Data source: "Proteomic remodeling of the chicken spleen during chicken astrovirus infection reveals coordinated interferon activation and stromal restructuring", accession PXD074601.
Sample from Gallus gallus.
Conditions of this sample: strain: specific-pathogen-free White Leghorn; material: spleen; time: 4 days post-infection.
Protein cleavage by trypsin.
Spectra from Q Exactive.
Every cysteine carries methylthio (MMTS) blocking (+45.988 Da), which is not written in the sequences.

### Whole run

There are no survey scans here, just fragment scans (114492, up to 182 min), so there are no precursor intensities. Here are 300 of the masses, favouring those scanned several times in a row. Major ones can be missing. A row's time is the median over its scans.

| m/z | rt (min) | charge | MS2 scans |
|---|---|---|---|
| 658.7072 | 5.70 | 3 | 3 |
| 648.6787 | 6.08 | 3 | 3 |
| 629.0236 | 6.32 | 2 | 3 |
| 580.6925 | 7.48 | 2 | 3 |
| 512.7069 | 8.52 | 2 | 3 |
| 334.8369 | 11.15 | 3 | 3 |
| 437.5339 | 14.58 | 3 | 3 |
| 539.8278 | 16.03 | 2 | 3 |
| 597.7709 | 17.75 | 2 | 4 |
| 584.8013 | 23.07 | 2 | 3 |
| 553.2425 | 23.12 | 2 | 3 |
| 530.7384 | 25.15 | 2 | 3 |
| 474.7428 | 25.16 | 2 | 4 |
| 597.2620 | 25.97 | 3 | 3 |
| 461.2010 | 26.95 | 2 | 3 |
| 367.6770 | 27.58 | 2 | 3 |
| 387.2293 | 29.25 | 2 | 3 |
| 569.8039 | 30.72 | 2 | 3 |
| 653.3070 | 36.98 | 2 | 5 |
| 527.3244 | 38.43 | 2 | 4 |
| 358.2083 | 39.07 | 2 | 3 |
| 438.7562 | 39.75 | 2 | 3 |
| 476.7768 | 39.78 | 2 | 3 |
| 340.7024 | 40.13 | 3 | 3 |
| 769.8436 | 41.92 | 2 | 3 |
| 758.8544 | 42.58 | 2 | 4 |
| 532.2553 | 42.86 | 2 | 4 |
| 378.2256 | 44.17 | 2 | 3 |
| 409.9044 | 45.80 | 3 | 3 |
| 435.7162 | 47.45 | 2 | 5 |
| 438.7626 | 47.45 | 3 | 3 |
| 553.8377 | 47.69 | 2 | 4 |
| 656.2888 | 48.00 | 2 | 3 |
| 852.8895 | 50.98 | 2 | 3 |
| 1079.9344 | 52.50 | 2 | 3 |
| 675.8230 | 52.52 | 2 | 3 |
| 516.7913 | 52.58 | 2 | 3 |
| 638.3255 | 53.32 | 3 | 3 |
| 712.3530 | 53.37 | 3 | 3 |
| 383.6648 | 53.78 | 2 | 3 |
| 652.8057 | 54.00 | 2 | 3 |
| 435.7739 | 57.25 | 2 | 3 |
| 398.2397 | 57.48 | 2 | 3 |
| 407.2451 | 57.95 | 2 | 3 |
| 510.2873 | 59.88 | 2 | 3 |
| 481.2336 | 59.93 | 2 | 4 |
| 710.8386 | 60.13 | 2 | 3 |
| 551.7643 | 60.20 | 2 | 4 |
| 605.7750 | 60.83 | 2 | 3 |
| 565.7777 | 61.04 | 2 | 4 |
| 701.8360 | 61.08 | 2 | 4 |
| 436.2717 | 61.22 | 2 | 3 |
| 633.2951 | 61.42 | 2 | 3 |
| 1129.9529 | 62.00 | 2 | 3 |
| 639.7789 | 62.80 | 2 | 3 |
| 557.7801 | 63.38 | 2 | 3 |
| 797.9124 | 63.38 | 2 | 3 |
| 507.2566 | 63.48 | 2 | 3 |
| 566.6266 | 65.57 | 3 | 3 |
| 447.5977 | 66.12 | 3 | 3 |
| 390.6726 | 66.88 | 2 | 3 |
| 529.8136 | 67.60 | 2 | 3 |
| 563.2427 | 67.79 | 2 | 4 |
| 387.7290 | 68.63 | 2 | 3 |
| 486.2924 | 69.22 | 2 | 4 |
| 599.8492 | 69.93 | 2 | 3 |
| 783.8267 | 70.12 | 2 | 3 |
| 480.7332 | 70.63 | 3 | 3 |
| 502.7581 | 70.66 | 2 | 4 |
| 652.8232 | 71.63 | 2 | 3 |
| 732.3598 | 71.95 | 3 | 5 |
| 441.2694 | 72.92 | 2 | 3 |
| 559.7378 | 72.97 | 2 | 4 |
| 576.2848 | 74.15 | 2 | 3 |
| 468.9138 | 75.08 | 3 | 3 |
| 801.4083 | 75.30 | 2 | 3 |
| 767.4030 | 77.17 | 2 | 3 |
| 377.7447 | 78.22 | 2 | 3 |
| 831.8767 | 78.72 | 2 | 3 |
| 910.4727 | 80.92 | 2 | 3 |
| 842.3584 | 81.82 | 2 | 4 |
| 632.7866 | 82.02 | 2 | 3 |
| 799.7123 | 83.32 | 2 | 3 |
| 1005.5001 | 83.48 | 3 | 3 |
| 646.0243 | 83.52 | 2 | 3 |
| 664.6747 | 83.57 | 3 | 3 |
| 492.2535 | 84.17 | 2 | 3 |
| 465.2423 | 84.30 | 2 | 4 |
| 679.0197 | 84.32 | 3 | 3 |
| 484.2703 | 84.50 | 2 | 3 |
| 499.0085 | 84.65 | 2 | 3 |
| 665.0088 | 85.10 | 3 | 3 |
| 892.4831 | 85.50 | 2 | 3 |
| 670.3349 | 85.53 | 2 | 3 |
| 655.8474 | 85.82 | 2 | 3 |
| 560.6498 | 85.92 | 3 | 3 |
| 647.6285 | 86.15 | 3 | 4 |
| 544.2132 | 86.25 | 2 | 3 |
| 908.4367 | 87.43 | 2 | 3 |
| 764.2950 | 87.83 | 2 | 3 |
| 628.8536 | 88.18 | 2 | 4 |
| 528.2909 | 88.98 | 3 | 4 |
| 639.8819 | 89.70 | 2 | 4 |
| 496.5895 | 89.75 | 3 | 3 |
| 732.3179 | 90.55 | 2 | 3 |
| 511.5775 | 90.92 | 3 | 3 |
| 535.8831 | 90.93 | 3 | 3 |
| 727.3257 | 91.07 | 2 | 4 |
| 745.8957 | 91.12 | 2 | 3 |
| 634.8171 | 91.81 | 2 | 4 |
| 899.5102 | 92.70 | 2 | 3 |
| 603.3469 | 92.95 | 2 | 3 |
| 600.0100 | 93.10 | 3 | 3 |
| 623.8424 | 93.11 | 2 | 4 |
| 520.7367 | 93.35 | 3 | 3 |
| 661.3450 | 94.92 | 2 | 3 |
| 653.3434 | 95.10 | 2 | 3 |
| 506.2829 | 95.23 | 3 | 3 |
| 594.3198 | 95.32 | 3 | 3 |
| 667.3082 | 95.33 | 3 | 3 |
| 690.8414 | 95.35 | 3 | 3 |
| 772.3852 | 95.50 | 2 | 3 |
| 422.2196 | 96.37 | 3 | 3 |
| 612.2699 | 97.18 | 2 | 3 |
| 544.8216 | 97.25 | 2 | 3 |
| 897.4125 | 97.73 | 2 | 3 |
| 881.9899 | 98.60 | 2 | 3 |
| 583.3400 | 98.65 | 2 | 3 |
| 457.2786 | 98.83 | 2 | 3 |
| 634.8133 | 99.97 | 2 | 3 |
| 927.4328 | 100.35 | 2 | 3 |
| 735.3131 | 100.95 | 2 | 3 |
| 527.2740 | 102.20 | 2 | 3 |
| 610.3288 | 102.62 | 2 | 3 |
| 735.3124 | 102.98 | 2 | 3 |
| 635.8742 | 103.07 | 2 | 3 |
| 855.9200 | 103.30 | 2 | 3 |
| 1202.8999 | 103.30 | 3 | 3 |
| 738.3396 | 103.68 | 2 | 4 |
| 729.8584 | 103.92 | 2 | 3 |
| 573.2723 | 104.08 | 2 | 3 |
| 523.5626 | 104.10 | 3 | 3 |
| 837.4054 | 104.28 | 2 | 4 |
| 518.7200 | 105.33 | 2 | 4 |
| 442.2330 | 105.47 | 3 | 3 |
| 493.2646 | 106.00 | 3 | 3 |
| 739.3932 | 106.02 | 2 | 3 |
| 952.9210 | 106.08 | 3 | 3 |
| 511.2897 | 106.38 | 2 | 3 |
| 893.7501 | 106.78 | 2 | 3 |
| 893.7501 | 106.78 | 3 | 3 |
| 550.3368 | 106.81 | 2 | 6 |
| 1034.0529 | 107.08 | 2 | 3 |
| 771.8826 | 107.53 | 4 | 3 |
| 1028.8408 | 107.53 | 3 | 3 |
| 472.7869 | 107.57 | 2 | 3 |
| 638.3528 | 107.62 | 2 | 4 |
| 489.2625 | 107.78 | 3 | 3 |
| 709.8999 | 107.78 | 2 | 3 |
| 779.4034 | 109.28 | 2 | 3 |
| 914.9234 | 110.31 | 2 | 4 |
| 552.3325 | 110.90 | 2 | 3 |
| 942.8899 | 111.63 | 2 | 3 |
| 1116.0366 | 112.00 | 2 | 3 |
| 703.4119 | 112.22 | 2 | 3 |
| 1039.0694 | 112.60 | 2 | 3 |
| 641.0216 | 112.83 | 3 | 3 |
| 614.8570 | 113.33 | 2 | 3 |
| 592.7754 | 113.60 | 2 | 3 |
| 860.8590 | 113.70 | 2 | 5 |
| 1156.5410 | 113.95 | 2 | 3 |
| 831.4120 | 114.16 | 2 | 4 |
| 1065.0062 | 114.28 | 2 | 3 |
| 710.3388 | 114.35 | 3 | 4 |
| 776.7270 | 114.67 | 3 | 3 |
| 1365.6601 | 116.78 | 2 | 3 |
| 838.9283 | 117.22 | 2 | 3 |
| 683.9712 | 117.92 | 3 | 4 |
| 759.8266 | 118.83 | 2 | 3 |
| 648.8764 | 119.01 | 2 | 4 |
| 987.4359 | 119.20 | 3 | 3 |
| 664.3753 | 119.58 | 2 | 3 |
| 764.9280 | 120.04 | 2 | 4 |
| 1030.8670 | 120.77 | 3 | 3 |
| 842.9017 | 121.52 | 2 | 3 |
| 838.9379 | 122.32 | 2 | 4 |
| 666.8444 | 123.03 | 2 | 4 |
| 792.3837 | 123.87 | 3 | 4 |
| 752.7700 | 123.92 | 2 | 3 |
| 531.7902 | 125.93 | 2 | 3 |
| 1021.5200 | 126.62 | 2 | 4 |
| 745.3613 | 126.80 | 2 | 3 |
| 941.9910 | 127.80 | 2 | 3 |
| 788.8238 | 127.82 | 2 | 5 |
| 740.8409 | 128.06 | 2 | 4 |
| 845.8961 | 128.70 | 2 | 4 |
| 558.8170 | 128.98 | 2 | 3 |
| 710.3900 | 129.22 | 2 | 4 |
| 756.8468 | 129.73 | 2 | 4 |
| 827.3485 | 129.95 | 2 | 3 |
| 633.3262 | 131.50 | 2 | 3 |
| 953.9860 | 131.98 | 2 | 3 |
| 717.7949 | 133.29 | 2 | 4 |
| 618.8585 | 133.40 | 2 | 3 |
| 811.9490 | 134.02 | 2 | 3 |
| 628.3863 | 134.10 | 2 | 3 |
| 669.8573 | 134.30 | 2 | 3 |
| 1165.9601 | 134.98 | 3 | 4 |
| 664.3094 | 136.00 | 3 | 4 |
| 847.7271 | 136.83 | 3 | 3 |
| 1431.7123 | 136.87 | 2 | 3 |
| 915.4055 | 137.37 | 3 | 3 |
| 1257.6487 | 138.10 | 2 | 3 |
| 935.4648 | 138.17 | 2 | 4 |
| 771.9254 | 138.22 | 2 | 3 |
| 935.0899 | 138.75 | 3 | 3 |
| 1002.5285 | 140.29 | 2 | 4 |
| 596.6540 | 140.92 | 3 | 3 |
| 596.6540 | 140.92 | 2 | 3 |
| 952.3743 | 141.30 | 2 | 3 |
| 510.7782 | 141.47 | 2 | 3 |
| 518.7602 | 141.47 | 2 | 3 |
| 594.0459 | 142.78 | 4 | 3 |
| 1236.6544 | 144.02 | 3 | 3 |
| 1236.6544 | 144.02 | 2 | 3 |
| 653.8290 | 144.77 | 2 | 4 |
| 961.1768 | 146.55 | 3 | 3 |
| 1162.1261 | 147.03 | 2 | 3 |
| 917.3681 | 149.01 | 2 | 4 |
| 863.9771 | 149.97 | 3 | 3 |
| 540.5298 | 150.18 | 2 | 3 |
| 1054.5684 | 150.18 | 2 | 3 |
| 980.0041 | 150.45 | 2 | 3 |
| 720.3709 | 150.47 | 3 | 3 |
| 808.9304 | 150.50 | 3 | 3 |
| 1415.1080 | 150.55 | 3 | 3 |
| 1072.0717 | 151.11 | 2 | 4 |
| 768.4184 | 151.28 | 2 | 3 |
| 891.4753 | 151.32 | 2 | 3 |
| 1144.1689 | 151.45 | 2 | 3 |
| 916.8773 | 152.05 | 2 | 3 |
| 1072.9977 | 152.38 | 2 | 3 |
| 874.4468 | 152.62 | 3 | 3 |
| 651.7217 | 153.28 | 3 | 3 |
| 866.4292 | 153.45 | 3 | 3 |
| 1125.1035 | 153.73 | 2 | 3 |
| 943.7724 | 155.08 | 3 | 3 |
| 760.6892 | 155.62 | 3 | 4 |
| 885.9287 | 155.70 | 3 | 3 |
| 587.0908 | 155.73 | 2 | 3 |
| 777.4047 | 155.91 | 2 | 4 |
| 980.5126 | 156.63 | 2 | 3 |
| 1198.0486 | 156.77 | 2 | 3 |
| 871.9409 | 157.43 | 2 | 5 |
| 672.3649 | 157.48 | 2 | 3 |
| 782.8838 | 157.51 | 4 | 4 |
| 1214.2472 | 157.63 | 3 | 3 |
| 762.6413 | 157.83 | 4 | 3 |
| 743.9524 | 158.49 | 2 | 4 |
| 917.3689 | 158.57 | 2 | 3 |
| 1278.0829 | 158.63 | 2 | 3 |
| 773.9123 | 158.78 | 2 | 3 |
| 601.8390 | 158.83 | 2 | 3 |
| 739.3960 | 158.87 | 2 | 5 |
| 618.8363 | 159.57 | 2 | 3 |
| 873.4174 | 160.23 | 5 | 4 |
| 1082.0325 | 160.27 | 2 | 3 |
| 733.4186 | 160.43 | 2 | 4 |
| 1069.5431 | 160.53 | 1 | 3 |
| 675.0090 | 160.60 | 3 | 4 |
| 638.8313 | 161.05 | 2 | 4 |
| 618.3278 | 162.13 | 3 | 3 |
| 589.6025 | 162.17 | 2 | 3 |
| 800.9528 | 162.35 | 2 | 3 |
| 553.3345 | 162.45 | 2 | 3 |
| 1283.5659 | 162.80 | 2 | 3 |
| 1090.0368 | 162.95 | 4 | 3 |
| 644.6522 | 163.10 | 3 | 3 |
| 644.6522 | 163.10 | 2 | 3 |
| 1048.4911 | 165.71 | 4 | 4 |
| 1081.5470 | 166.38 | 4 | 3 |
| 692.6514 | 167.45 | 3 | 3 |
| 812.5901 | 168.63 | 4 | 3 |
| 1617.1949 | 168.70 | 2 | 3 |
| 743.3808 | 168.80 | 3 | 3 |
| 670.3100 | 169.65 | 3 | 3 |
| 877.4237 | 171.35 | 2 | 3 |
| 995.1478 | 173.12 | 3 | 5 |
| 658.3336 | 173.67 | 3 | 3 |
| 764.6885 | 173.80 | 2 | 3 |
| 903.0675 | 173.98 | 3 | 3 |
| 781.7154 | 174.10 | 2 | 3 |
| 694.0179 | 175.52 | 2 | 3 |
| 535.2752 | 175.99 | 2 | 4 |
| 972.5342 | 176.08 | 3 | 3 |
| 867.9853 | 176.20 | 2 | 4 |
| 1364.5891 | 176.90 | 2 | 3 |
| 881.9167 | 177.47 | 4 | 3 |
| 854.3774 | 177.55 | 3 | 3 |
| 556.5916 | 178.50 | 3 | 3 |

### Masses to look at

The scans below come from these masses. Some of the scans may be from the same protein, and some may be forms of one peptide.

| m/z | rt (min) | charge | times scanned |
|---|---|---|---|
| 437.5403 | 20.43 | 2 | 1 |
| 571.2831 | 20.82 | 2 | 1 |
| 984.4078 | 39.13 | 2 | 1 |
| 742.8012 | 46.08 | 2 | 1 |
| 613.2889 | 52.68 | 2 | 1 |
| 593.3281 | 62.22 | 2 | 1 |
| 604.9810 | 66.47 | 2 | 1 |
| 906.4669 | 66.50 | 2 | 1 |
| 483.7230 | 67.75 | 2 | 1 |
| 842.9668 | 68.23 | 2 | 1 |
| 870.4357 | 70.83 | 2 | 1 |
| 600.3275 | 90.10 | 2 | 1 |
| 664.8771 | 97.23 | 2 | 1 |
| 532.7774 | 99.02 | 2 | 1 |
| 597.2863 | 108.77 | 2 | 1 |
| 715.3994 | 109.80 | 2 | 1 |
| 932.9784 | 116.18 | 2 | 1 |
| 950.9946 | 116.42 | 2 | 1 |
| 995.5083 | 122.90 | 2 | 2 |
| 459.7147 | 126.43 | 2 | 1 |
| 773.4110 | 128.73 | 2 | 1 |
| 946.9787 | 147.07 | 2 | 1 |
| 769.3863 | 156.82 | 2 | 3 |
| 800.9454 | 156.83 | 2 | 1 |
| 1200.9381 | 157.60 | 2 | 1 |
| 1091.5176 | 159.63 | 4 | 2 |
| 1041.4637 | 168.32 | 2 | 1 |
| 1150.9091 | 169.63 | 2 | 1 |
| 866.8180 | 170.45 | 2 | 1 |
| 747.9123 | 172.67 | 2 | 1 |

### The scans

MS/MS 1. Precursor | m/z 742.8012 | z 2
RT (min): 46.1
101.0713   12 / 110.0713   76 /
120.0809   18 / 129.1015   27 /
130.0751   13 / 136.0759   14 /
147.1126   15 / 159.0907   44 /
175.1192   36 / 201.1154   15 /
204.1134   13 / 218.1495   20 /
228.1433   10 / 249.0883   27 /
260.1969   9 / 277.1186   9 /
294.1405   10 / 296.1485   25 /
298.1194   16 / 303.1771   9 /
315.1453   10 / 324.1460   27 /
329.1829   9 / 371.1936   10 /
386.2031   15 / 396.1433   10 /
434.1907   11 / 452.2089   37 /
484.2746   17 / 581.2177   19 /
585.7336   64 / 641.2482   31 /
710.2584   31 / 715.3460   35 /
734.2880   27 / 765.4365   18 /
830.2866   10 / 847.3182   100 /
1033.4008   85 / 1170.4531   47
Ions assigned:
101.0713: Q immonium
110.0713: H immonium
159.0907: W immonium
175.1192: y1
296.1485: int. HW-28
298.1194: b2-17
303.1771: y2
315.1453: b2
324.1460: int. HW
434.1907: b3-18
452.2089: b3
581.2177: y4
585.7336: y8^2
641.2482: y9-17^2
710.2584: y5
734.2880: precursor-17^2
830.2866: y6-17
847.3182: y6
1033.4008: y7
1170.4531: y8
Matches:
1. WQHWHEECQR, 0.99
Protein: Nuclear pore complex protein Nup85 (NUP85, A0A8V1ALR7)

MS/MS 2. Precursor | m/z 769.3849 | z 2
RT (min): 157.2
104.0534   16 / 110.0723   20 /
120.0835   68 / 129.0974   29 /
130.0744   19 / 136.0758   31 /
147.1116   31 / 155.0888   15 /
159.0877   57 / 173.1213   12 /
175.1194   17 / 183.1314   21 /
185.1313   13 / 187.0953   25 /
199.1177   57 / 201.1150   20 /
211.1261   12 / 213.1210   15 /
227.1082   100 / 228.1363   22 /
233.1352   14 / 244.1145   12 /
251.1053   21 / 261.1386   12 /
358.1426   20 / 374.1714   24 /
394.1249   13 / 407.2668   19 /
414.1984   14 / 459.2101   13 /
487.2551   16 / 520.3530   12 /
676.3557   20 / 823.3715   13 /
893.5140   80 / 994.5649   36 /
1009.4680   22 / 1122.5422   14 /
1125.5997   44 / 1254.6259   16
Ions assigned:
104.0534: M immonium
120.0835: F immonium
147.1116: y1
358.1426: int. PEM
374.1714: int. PFE
407.2668: y3
487.2551: int. PFEI
520.3530: y4
676.3557: y11^2
893.5140: y7
994.5649: y8
1125.5997: y9
1254.6259: y10
Matches:
1. ADPEMTPFEIFLK, 0.99
Protein: Queuine tRNA-ribosyltransferase accessory subunit 2 (QTRT2, Q5ZM96)

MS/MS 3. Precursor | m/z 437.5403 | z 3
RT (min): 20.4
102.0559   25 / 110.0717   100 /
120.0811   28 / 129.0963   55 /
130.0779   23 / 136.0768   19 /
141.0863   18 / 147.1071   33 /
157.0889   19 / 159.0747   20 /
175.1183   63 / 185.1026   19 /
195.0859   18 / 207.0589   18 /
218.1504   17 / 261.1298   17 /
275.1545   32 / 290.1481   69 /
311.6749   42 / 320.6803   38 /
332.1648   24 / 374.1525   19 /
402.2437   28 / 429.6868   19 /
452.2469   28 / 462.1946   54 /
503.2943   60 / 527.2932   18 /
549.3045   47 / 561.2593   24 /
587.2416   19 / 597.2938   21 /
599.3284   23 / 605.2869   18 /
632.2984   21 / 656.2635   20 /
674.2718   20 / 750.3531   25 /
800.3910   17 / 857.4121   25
Ions assigned:
110.0717: H immonium
159.0747: b2
175.1183: y1
290.1481: y2
462.1946: y4
561.2593: y5
605.2869: y13^2
632.2984: y6
750.3531: b9
800.3910: y8
857.4121: y9
Matches:
1. TGASHGPAAVGDDR, 0.99
Protein: RAB11 family interacting protein 5 (RAB11FIP5, A0A8V0Z6Q7)

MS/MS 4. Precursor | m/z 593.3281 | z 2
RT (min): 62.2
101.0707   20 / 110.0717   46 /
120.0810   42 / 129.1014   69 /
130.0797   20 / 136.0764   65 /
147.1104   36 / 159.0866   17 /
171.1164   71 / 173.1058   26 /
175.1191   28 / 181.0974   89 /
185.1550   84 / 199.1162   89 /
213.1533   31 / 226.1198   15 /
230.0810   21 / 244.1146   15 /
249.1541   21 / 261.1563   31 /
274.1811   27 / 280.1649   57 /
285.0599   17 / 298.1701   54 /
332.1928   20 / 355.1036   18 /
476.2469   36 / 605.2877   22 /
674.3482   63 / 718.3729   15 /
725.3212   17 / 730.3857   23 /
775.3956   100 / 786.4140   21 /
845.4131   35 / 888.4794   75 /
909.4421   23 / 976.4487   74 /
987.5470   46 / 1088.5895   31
Ions assigned:
129.1014: y1-18
147.1104: y1
181.0974: b2-18
261.1563: y2
280.1649: b3-18
332.1928: y3
476.2469: y5
605.2877: y6
718.3729: y7
775.3956: y8
888.4794: y9
987.5470: y10
1088.5895: y11
Matches:
1. PTVLGLEGSANK, 0.99
Protein: Gcp-like domain-containing protein (LOC121108714, A0A8V0WZH1)

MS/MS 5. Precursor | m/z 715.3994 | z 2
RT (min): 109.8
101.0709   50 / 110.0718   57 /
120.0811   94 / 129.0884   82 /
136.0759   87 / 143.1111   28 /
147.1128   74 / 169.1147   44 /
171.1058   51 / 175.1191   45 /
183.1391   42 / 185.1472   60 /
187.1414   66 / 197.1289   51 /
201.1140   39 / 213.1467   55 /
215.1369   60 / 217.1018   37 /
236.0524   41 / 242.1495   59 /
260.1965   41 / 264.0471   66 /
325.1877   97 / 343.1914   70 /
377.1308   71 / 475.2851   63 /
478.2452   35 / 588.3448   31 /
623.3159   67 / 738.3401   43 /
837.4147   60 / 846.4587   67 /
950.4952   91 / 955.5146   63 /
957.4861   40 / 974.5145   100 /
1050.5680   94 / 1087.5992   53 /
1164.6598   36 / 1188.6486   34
Ions assigned:
101.0709: a2
147.1128: y1
242.1495: b3
260.1965: y2
325.1877: b4-18
475.2851: y4
846.4587: y7
955.5146: b9
957.4861: y8-17
974.5145: y8
1087.5992: y9
1188.6486: y10
Matches:
1. GALTIQEEISQIK, 0.99
Protein: A-kinase anchoring protein 8 like (AKAP8L, A0A8V0XAX3)

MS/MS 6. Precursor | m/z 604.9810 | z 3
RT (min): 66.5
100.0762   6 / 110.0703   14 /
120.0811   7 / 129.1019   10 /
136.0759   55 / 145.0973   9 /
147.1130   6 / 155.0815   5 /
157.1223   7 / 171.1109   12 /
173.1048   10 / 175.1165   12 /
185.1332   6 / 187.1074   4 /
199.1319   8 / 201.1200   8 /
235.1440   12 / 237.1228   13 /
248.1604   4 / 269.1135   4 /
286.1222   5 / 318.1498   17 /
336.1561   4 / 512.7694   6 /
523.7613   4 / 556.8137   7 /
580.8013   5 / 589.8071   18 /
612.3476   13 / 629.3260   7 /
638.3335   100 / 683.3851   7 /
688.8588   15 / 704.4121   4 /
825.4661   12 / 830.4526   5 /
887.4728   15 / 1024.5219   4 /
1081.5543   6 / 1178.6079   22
Ions assigned:
110.0703: H immonium
120.0811: F immonium
136.0759: Y immonium
145.0973: a2
155.0815: b2-18
175.1165: y1
187.1074: int. VS
336.1561: b3
512.7694: y10^2
580.8013: y12-18^2
589.8071: y12^2
612.3476: y6
629.3260: y13-18^2
638.3335: y13^2
683.3851: y7
688.8588: y14^2
830.4526: y8
887.4728: y9
1081.5543: y11
1178.6079: y12
Matches:
1. ATYVTPPGHGFAPGPVSR with an M+2 precursor, 0.99
Protein: Gcp-like domain-containing protein (LOC121108714, A0A8V0WZH1)

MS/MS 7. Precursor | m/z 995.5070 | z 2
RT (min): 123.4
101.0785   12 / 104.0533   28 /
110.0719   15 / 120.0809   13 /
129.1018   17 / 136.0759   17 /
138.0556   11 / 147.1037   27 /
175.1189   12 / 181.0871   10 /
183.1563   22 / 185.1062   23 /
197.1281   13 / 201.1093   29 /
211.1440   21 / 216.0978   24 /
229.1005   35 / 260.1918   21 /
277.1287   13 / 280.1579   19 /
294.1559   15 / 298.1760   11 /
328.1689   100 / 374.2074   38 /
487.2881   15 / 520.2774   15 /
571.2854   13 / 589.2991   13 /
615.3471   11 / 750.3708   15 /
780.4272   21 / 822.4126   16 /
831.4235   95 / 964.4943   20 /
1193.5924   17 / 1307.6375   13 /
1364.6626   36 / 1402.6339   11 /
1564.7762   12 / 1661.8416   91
Ions assigned:
104.0533: M immonium
129.1018: y1-18
197.1281: int. PV
201.1093: a2
216.0978: int. NT
229.1005: b2
260.1918: y2
298.1760: int. PSL
328.1689: b3
520.2774: y4
750.3708: y6
822.4126: y15-18^2
831.4235: y15^2
964.4943: y8
1193.5924: y10
1307.6375: y11
1364.6626: y12
1564.7762: y14
1661.8416: y15
Matches:
1. MPVPSLGNTQTLTEMELK with an M+1 precursor, 0.99
Protein: Nuclear pore complex protein Nup85 (NUP85, A0A8V1ALR7)

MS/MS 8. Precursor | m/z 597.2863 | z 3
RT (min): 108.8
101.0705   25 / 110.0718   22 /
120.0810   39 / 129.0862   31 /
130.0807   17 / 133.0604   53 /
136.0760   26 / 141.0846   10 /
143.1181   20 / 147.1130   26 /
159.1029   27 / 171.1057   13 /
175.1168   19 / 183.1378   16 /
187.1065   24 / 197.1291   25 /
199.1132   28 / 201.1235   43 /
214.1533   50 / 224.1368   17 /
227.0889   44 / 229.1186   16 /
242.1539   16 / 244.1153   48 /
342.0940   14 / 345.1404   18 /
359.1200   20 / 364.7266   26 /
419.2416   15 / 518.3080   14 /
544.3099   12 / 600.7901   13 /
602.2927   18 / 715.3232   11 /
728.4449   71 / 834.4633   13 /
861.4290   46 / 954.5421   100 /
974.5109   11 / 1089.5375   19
Ions assigned:
101.0705: Q immonium
110.0718: H immonium
120.0810: F immonium
147.1130: y1
342.0940: b3-17
359.1200: b3
600.7901: y10-17^2
861.4290: y7
974.5109: y8
1089.5375: y9
Matches:
1. DQDLTQDIGMEHFIK, 0.90
Protein: A-kinase anchoring protein 8 like (AKAP8L, A0A8V0XAX3)

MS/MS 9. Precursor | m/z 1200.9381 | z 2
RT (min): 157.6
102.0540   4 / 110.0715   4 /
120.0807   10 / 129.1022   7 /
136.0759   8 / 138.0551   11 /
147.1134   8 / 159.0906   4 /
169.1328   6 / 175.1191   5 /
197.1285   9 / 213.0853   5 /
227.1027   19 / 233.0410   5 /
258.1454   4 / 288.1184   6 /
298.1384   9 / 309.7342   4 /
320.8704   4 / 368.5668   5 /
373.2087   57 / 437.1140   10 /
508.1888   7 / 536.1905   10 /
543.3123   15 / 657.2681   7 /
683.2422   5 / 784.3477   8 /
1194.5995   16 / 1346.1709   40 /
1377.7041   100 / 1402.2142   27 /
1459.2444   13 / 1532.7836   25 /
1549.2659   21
Ions assigned: nothing assigned
Matches: unidentified

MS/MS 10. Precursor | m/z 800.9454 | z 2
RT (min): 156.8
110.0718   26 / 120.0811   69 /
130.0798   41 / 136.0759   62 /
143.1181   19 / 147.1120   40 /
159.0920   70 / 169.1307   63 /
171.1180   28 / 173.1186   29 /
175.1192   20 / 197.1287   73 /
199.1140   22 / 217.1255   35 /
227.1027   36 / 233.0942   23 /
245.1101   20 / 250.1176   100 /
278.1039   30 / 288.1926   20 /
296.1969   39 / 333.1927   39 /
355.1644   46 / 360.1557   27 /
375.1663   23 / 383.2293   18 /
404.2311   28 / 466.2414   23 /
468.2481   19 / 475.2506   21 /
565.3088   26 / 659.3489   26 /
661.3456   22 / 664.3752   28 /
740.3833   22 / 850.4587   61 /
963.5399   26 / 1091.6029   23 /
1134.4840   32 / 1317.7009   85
Ions assigned: nothing assigned
Matches: unknown

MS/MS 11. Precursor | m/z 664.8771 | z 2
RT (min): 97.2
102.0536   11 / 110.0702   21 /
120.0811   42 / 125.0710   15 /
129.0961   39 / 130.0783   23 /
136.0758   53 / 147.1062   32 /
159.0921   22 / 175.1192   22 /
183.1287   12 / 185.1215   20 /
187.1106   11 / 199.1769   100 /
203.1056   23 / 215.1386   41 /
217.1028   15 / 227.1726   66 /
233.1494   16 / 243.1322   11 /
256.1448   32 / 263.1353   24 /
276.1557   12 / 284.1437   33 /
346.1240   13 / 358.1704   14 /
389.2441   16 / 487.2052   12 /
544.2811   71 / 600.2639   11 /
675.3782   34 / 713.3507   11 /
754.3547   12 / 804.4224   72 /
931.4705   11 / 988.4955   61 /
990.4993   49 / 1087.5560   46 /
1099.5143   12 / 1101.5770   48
Ions assigned:
102.0536: E immonium
199.1769: a2
227.1726: b2
276.1557: y2
389.2441: y3
931.4705: y8
988.4955: y9
1101.5770: y10
Matches:
1. ILLGDENAILEK with an M+1 precursor, 0.80
Protein: Nuclear pore complex protein Nup85 (NUP85, A0A8V1ALR7), if the peptide is right

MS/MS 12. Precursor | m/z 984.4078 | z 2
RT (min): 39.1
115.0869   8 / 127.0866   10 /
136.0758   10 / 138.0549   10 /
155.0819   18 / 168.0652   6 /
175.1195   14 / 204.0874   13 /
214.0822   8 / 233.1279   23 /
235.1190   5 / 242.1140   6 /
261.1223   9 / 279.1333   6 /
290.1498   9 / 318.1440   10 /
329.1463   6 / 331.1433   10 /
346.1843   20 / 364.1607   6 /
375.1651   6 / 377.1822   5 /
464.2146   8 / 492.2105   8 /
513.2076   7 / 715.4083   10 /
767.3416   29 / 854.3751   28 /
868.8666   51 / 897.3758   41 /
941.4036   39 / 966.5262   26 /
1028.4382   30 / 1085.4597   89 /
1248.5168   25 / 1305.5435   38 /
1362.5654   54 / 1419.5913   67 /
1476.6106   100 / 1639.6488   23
Ions assigned:
127.0866: int. GP-28
136.0758: Y immonium
155.0819: int. GP
175.1195: y1
214.0822: b3-18
233.1279: int. PY-28
242.1140: int. SGP
261.1223: int. PY
318.1440: int. GPY
329.1463: b4
346.1843: y4
375.1651: int. GPYG
464.2146: a5
492.2105: b5
767.3416: y9
854.3751: y10
868.8666: y20^2
897.3758: y21^2
941.4036: y11
1028.4382: y12
1085.4597: y13
1248.5168: y14
1305.5435: y15
1362.5654: y16
1419.5913: y17
1476.6106: y18
Matches:
1. SSGPYGGGGYGSSSGGGSYGGGR, 0.99
Protein: RRM domain-containing protein (RCJMB04_6o1, Q5ZLB3)

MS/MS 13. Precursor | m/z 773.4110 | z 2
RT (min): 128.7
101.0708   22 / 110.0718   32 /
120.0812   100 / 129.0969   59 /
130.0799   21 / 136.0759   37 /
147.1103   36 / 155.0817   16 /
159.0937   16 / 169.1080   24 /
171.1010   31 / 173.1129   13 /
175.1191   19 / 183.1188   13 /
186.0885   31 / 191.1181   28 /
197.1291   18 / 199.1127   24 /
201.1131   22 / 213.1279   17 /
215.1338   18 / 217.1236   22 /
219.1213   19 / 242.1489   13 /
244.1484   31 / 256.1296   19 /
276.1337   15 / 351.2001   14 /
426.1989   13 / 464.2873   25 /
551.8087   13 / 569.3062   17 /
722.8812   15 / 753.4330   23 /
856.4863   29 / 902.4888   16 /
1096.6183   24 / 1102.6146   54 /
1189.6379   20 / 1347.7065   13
Ions assigned:
120.0812: F immonium
147.1103: y1
256.1296: b3
351.2001: y3
426.1989: b5-18
464.2873: y4
551.8087: y10^2
722.8812: y14^2
1102.6146: y10
1189.6379: y11
1347.7065: y13
Matches:
1. TPGTSPELLADIGFK, 0.99
Protein: WD repeat-containing protein 76 (WDR76, A0A8V0YP32)

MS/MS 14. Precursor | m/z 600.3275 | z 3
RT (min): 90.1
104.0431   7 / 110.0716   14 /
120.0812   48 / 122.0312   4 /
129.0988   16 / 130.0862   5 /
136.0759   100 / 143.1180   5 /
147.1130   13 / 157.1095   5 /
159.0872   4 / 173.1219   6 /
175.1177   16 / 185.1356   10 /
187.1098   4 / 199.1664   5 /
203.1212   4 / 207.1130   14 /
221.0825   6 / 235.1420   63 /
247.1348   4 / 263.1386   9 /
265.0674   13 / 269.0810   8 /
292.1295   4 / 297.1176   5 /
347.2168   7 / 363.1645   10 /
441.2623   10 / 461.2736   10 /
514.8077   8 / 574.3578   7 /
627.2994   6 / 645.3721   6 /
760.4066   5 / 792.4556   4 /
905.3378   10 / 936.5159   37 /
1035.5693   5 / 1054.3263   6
Ions assigned: nothing assigned
Matches: no reliable match

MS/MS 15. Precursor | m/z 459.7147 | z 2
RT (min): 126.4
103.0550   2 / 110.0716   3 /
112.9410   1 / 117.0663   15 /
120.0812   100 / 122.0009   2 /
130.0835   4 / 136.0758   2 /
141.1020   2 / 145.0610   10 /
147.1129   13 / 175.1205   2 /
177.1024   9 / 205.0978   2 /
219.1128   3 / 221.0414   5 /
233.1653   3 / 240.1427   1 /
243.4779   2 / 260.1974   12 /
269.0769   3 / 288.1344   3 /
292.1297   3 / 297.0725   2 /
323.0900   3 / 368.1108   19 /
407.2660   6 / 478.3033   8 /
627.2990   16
Ions assigned:
117.0663: a2
120.0812: F immonium
145.0610: b2
147.1129: y1
177.1024: int. GF-28
205.0978: int. GF
219.1128: int. AF
221.0414: int. CA
260.1974: y2
269.0769: int. FC-28
292.1297: b3
297.0725: int. FC
368.1108: int. FCA
407.2660: y3
478.3033: y4
627.2990: y5
Matches:
1. SGFCAFLK, 0.99
Protein: Antimicrobial peptide CHP1 (P80389) (or a close relative)

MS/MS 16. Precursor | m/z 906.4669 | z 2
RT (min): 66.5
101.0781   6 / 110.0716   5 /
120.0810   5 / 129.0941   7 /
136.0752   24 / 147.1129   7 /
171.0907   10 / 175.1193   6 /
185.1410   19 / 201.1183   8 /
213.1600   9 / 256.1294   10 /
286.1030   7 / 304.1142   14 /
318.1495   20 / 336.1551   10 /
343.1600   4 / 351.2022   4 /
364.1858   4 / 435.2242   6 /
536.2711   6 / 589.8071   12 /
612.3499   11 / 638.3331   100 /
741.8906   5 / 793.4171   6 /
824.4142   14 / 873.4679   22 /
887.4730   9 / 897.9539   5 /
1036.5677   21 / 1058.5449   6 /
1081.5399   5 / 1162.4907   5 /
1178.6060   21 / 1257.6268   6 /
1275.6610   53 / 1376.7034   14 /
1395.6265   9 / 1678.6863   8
Ions assigned:
110.0716: H immonium
120.0810: F immonium
136.0752: Y immonium
175.1193: y1
336.1551: b3
351.2022: int. PGPV
364.1858: int. TYV
435.2242: b4
536.2711: b5
589.8071: y12^2
612.3499: y6
638.3331: y13^2
887.4730: y9
1178.6060: y12
1275.6610: y13
1376.7034: y14
Matches:
1. ATYVTPPGHGFAPGPVSR with an M+1 precursor, 0.90
Protein: Gcp-like domain-containing protein (LOC121108714, A0A8V0WZH1)

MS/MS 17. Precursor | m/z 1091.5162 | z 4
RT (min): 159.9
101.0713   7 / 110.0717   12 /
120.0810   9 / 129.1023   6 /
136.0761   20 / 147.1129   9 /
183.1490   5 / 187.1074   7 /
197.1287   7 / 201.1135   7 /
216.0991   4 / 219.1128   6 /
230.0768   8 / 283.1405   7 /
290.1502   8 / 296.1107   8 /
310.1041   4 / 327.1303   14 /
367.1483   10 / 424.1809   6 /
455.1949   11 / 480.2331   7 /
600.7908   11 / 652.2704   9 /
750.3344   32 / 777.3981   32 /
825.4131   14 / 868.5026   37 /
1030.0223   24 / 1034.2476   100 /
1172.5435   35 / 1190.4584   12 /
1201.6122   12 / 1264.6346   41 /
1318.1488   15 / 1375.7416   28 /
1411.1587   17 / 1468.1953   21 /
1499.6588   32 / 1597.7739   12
Ions assigned: nothing assigned
Matches: unassigned

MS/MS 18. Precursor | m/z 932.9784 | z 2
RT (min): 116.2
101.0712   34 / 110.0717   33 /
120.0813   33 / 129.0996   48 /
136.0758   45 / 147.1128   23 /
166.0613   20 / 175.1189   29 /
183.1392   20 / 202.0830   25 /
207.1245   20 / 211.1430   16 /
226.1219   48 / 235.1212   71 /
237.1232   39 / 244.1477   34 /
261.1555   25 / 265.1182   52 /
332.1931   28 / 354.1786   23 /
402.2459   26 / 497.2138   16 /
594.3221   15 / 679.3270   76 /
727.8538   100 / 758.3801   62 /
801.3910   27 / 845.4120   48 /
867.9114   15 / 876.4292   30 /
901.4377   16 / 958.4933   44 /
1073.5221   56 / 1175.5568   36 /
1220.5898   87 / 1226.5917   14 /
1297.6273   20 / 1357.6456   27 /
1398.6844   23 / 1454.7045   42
Ions assigned:
101.0712: Q immonium
120.0813: F immonium
136.0758: Y immonium
147.1128: y1
211.1430: b2
261.1555: y2
332.1931: y3
354.1786: int. PQQ
594.3221: y5
867.9114: y15-17^2
876.4292: y15^2
901.4377: b8
1226.5917: y10
1297.6273: y11
1398.6844: y12
Matches:
1. LPQQTADFLQEYVANK, 0.99
Protein: A-kinase anchoring protein 8 like (AKAP8L, A0A8V0XAX3)

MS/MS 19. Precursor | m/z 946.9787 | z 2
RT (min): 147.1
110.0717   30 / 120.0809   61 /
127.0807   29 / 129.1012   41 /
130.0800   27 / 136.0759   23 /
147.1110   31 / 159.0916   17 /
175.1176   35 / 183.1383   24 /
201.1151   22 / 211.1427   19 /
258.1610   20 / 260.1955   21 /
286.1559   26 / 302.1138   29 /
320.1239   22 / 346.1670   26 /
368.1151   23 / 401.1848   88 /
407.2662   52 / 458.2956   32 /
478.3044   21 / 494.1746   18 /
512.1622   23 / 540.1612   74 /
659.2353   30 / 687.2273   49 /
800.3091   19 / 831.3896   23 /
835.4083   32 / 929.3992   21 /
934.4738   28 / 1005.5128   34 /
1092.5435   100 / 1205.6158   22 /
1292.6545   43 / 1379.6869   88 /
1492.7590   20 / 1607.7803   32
Ions assigned:
120.0809: F immonium
159.0916: W immonium
175.1176: y1
258.1610: a2
286.1559: b2
302.1138: int. WD
401.1848: b3
835.4083: y7
934.4738: y8
1005.5128: y9
1092.5435: y10
1205.6158: y11
1292.6545: y12
1379.6869: y13
1492.7590: y14
1607.7803: y15
Matches:
1. VWDISSISAVNEVFGNR, 0.99
Protein: Periodic tryptophan protein 1 homolog (PWP1, F1NYF5)

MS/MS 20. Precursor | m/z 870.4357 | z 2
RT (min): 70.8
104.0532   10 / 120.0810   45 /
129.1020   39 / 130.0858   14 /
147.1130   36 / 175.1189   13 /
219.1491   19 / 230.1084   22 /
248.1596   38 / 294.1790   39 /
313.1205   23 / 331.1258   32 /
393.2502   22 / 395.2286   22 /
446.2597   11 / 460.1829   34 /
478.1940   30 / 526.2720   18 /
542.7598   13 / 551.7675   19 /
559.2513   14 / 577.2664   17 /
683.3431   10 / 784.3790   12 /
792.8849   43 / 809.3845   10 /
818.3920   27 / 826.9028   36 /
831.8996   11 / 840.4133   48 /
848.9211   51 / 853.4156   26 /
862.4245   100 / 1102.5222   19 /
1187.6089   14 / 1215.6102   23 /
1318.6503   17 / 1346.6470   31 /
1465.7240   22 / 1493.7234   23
Ions assigned: nothing assigned
Matches: no peptide assigned

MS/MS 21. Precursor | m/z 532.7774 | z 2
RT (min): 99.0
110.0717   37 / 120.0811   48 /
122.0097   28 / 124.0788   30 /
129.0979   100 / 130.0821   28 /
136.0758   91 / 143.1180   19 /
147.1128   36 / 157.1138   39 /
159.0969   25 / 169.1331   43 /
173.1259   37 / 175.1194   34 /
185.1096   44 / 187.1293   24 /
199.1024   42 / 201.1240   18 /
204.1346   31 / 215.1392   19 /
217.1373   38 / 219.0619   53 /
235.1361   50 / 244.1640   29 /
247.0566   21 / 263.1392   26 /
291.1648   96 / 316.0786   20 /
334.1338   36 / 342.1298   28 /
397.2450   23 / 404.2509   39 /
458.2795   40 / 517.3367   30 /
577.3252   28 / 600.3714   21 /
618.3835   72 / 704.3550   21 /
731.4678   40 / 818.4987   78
Ions assigned:
122.0097: a1
147.1128: y1
204.1346: y2
219.0619: a2
247.0566: b2
291.1648: y3
316.0786: b3-18
404.2509: y4
458.2795: y9^2
517.3367: y5
600.3714: y6-18
618.3835: y6
731.4678: y7
818.4987: y8
Matches:
1. CPSLTLISGK, 0.99
Protein: Antimicrobial peptide CHP1 (P80389) (or a close relative)

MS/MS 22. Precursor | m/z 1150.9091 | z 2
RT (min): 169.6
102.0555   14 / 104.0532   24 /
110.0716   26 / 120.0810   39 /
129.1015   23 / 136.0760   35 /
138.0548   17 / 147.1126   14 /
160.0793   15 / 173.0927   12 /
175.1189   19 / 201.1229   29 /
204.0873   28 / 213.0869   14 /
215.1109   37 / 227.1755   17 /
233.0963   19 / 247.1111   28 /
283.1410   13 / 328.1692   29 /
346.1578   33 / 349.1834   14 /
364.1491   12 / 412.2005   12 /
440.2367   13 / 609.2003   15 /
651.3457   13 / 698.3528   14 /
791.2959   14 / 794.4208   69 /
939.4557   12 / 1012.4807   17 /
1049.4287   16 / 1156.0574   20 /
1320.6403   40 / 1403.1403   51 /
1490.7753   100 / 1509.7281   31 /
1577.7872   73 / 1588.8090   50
Ions assigned: nothing assigned
Matches: not identified

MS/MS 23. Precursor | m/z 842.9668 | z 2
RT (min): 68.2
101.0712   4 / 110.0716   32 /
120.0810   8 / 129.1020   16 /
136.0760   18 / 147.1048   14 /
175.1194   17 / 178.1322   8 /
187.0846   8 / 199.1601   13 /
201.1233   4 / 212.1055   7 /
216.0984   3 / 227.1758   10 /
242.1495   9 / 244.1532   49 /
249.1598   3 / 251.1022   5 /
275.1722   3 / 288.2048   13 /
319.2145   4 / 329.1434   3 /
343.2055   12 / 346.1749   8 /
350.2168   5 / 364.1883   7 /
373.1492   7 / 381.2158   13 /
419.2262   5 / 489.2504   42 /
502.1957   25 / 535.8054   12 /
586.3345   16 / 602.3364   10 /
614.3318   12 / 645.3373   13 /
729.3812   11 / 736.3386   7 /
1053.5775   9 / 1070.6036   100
Ions assigned:
110.0716: H immonium
136.0760: Y immonium
175.1194: y1
201.1233: int. TV
227.1758: b2
251.1022: int. YS
288.2048: y2
346.1749: int. LYS-18
364.1883: int. LYS
535.8054: y9^2
586.3345: a5
614.3318: b5
645.3373: y5
729.3812: y12^2
1053.5775: y9-17
1070.6036: y9
Matches:
1. LLYSHPTVKPMELR with an M+1 precursor, 0.85
Protein: Nuclear pore complex protein Nup85 (NUP85, A0A8V1ALR7)

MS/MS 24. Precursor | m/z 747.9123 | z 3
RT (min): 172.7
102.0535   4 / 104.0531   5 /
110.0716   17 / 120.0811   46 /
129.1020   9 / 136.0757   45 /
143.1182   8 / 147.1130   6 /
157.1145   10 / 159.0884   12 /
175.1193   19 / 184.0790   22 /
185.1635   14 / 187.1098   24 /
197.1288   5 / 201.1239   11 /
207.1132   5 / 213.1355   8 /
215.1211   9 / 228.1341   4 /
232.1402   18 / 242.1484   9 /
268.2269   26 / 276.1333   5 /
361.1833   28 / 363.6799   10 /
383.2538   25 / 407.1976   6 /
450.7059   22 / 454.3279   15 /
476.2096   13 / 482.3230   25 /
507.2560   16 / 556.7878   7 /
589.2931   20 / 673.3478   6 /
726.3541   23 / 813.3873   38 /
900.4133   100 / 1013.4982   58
Ions assigned: nothing assigned
Matches: no reliable match

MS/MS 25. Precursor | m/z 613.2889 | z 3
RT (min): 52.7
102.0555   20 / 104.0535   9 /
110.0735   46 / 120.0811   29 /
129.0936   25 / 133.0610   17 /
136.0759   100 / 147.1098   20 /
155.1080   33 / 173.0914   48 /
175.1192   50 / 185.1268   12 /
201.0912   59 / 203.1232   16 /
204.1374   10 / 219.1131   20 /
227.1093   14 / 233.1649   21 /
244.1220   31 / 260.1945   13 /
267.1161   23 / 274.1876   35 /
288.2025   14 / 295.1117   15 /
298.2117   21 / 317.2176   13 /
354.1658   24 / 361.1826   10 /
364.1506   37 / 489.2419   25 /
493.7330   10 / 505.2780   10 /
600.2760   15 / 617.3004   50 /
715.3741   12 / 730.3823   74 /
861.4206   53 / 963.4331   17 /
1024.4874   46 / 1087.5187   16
Ions assigned: nothing assigned
Matches: unidentified

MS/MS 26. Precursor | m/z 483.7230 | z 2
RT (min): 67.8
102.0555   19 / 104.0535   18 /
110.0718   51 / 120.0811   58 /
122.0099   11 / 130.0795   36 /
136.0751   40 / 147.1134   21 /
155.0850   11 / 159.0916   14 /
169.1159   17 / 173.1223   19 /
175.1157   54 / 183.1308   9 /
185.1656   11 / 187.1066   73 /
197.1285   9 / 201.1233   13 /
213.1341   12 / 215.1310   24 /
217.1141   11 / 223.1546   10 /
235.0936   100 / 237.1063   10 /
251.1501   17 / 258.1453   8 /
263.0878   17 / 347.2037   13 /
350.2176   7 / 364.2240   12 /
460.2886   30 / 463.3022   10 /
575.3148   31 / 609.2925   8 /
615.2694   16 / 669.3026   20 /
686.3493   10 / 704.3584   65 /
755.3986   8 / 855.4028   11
Ions assigned:
102.0555: E immonium
122.0099: a1
235.0936: a2
263.0878: b2
347.2037: y3
460.2886: y4
575.3148: y5
686.3493: y6-18
704.3584: y6
Matches:
1. CLEDLTAR, 0.99
Protein: Nuclear pore complex protein Nup85 (NUP85, A0A8V1ALR7)

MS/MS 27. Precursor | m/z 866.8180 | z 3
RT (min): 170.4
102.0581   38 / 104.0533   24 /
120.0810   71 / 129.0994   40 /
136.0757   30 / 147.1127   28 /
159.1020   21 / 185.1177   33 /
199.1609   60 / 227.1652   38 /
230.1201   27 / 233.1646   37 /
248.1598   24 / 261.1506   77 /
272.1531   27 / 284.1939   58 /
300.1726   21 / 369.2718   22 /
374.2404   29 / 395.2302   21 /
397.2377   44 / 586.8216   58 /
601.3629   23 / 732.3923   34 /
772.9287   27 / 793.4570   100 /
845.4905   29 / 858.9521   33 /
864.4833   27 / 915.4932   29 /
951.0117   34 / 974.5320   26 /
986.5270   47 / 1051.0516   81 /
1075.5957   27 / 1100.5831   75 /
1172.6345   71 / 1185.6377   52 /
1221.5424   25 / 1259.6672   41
Ions assigned:
120.0810: F immonium
147.1127: y1
248.1598: y2
284.1939: b3
395.2302: y3
772.9287: y15^2
858.9521: y17^2
864.4833: y8
915.4932: y18^2
951.0117: y19^2
986.5270: y20^2
1051.0516: y21^2
1100.5831: y22^2
1185.6377: y24^2
Matches:
1. LLGLVEAALGDAGLRPADIDGIAFTK with an M+2 precursor, 0.99
Protein: Gcp-like domain-containing protein (LOC121108714, A0A8V0WZH1)

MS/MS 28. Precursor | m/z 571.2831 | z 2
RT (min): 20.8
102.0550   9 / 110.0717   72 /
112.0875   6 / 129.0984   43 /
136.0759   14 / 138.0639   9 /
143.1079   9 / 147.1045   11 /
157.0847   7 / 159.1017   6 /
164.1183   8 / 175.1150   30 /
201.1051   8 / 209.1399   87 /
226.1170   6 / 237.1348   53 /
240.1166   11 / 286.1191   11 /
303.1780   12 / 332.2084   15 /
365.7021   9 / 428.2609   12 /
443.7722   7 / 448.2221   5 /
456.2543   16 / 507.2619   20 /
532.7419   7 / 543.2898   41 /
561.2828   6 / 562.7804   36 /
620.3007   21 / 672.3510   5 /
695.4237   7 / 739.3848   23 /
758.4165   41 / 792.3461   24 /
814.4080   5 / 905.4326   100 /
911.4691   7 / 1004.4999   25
Ions assigned:
102.0550: E immonium
110.0717: H immonium
112.0875: R-17 immonium
209.1399: a2
237.1348: b2
303.1780: y2
332.2084: b3-18
620.3007: y5
792.3461: y7
905.4326: y8
1004.4999: y9
Matches:
1. HVLGDSTEQR, 0.99
Protein: Alanine--tRNA ligase (AARS2, A0A8V0Z700)

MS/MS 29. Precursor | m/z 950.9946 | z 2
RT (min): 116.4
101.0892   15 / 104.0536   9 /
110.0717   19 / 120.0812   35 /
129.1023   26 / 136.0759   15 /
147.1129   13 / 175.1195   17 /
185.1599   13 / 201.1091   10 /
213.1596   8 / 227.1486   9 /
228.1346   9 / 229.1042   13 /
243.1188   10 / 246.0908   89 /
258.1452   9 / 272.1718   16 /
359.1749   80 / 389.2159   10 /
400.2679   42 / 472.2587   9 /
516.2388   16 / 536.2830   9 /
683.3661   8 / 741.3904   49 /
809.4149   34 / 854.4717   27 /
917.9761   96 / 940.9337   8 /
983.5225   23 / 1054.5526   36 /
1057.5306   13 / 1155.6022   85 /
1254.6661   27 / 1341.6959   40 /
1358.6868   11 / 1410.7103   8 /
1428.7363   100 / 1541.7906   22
Ions assigned:
104.0536: M immonium
175.1195: y1
228.1346: int. NL
246.0908: b2
272.1718: y2
359.1749: b3
400.2679: y3
472.2587: b4
741.3904: y6
854.4717: y7
983.5225: y8
1054.5526: y9
1155.6022: y10
1254.6661: y11
1341.6959: y12
1410.7103: y13-18
1428.7363: y13
Matches:
1. MNLISSVTAELPEDKPR with an M+1 precursor, 0.99
Protein: Queuine tRNA-ribosyltransferase accessory subunit 2 (QTRT2, Q5ZM96)

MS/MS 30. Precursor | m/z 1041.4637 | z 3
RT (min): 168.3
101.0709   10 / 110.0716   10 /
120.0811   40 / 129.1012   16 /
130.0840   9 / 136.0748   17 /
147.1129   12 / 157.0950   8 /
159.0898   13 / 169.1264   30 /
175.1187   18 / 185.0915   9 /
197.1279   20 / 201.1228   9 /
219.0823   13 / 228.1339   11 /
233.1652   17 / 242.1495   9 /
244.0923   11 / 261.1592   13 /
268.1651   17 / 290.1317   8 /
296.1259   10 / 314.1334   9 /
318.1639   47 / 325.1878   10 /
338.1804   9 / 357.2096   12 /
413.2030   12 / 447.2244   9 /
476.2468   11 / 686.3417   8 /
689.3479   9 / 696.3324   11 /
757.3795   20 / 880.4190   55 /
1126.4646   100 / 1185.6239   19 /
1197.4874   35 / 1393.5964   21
Ions assigned:
101.0709: Q immonium
120.0811: F immonium
129.1012: y1-18
130.0840: y1-17
136.0748: Y immonium
147.1129: y1
185.0915: int. PS
197.1279: int. PV
201.1228: int. TV
233.1652: a2
242.1495: int. LQ
244.0923: int. QD
261.1592: b2
268.1651: int. PVA
296.1259: int. PDT-18
314.1334: int. PDT
413.2030: int. PDTV
476.2468: y4
689.3479: int. PDTVLY
696.3324: y6
880.4190: y8
1126.4646: y10
1197.4874: y11
Matches:
1. FIGMPDTVLYCSLQDPVAPCPSGYNTNK, 0.90
Protein: Queuine tRNA-ribosyltransferase accessory subunit 2 (QTRT2, Q5ZM96)

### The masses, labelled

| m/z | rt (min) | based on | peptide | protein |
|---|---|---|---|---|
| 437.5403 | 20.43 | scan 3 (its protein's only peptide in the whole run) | TGASHGPAAVGDDR | RAB11FIP5 (rests on one peptide) |
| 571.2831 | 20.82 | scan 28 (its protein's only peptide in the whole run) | HVLGDSTEQR | AARS2 (rests on one peptide) |
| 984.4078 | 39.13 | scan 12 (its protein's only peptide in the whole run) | SSGPYGGGGYGSSSGGGSYGGGR | RRM domain-containing protein (Q5ZLB3) (rests on one peptide) |
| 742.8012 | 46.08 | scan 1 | WQHWHEECQR | NUP85 |
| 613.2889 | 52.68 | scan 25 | unknown | - |
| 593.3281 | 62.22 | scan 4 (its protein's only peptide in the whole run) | PTVLGLEGSANK | Gcp-like domain-containing protein (A0A8V0WZH1) (rests on one peptide) |
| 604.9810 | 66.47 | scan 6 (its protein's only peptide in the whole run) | ATYVTPPGHGFAPGPVSR with an M+2 precursor | Gcp-like domain-containing protein (A0A8V0WZH1) (rests on one peptide) |
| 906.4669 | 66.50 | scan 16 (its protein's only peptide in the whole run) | ATYVTPPGHGFAPGPVSR with an M+1 precursor | Gcp-like domain-containing protein (A0A8V0WZH1) (rests on one peptide) |
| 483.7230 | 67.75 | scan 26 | CLEDLTAR | NUP85 |
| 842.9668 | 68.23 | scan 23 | LLYSHPTVKPMELR with an M+1 precursor | NUP85 |
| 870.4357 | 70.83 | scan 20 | unknown | - |
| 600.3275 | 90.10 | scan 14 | unknown | - |
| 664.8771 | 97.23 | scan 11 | ILLGDENAILEK with an M+1 precursor (uncertain) | NUP85, if the peptide is right |
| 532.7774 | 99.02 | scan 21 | CPSLTLISGK | Antimicrobial peptide CHP1 (P80389) (or a close relative) |
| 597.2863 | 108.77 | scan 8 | DQDLTQDIGMEHFIK | AKAP8L |
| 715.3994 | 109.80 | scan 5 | GALTIQEEISQIK | AKAP8L |
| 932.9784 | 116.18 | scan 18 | LPQQTADFLQEYVANK | AKAP8L |
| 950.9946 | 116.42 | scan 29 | MNLISSVTAELPEDKPR with an M+1 precursor | QTRT2 |
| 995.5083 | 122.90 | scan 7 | MPVPSLGNTQTLTEMELK with an M+1 precursor | NUP85 |
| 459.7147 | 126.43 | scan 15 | SGFCAFLK | Antimicrobial peptide CHP1 (P80389) (or a close relative) |
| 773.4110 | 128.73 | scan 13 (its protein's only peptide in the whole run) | TPGTSPELLADIGFK | WDR76 (rests on one peptide) |
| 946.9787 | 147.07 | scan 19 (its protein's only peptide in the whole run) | VWDISSISAVNEVFGNR | PWP1 (rests on one peptide) |
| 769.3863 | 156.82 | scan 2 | ADPEMTPFEIFLK | QTRT2 |
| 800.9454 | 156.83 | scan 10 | unknown | - |
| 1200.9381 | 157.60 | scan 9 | unknown | - |
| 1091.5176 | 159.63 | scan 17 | unknown | - |
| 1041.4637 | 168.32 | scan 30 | FIGMPDTVLYCSLQDPVAPCPSGYNTNK | QTRT2 |
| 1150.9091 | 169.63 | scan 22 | unknown | - |
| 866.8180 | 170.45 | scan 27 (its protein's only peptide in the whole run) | LLGLVEAALGDAGLRPADIDGIAFTK with an M+2 precursor | Gcp-like domain-containing protein (A0A8V0WZH1) (rests on one peptide) |
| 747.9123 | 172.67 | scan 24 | unknown | - |

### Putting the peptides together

- Scans 1, 7, 23 and 26: 4 peptides of Nuclear pore complex protein Nup85 (NUP85, A0A8V1ALR7). These scans cover residues 360-387, 432-445 and 723-730 of its 771 residues. Scan 11 may belong here too.
- Scans 2, 29 and 30: 3 peptides of Queuine tRNA-ribosyltransferase accessory subunit 2 (QTRT2, Q5ZM96). These scans cover residues 83-110, 231-247 and 324-336 of its 425 residues.
- Scans 4, 6, 16 and 27: 3 peptides of Gcp-like domain-containing protein (LOC121108714, A0A8V0WZH1). These scans cover residues 2-13, 30-47 and 53-78 of its 88 residues.
- Scans 5, 8 and 18: 3 peptides of A-kinase anchoring protein 8 like (AKAP8L, A0A8V0XAX3). These scans cover residues 379-391, 453-468 and 492-506 of its 754 residues.
- Scans 15 and 21: 2 peptides of Antimicrobial peptide CHP1 (P80389). These scans cover residues 10-27 of its 39 residues. Each could also come from a close relative.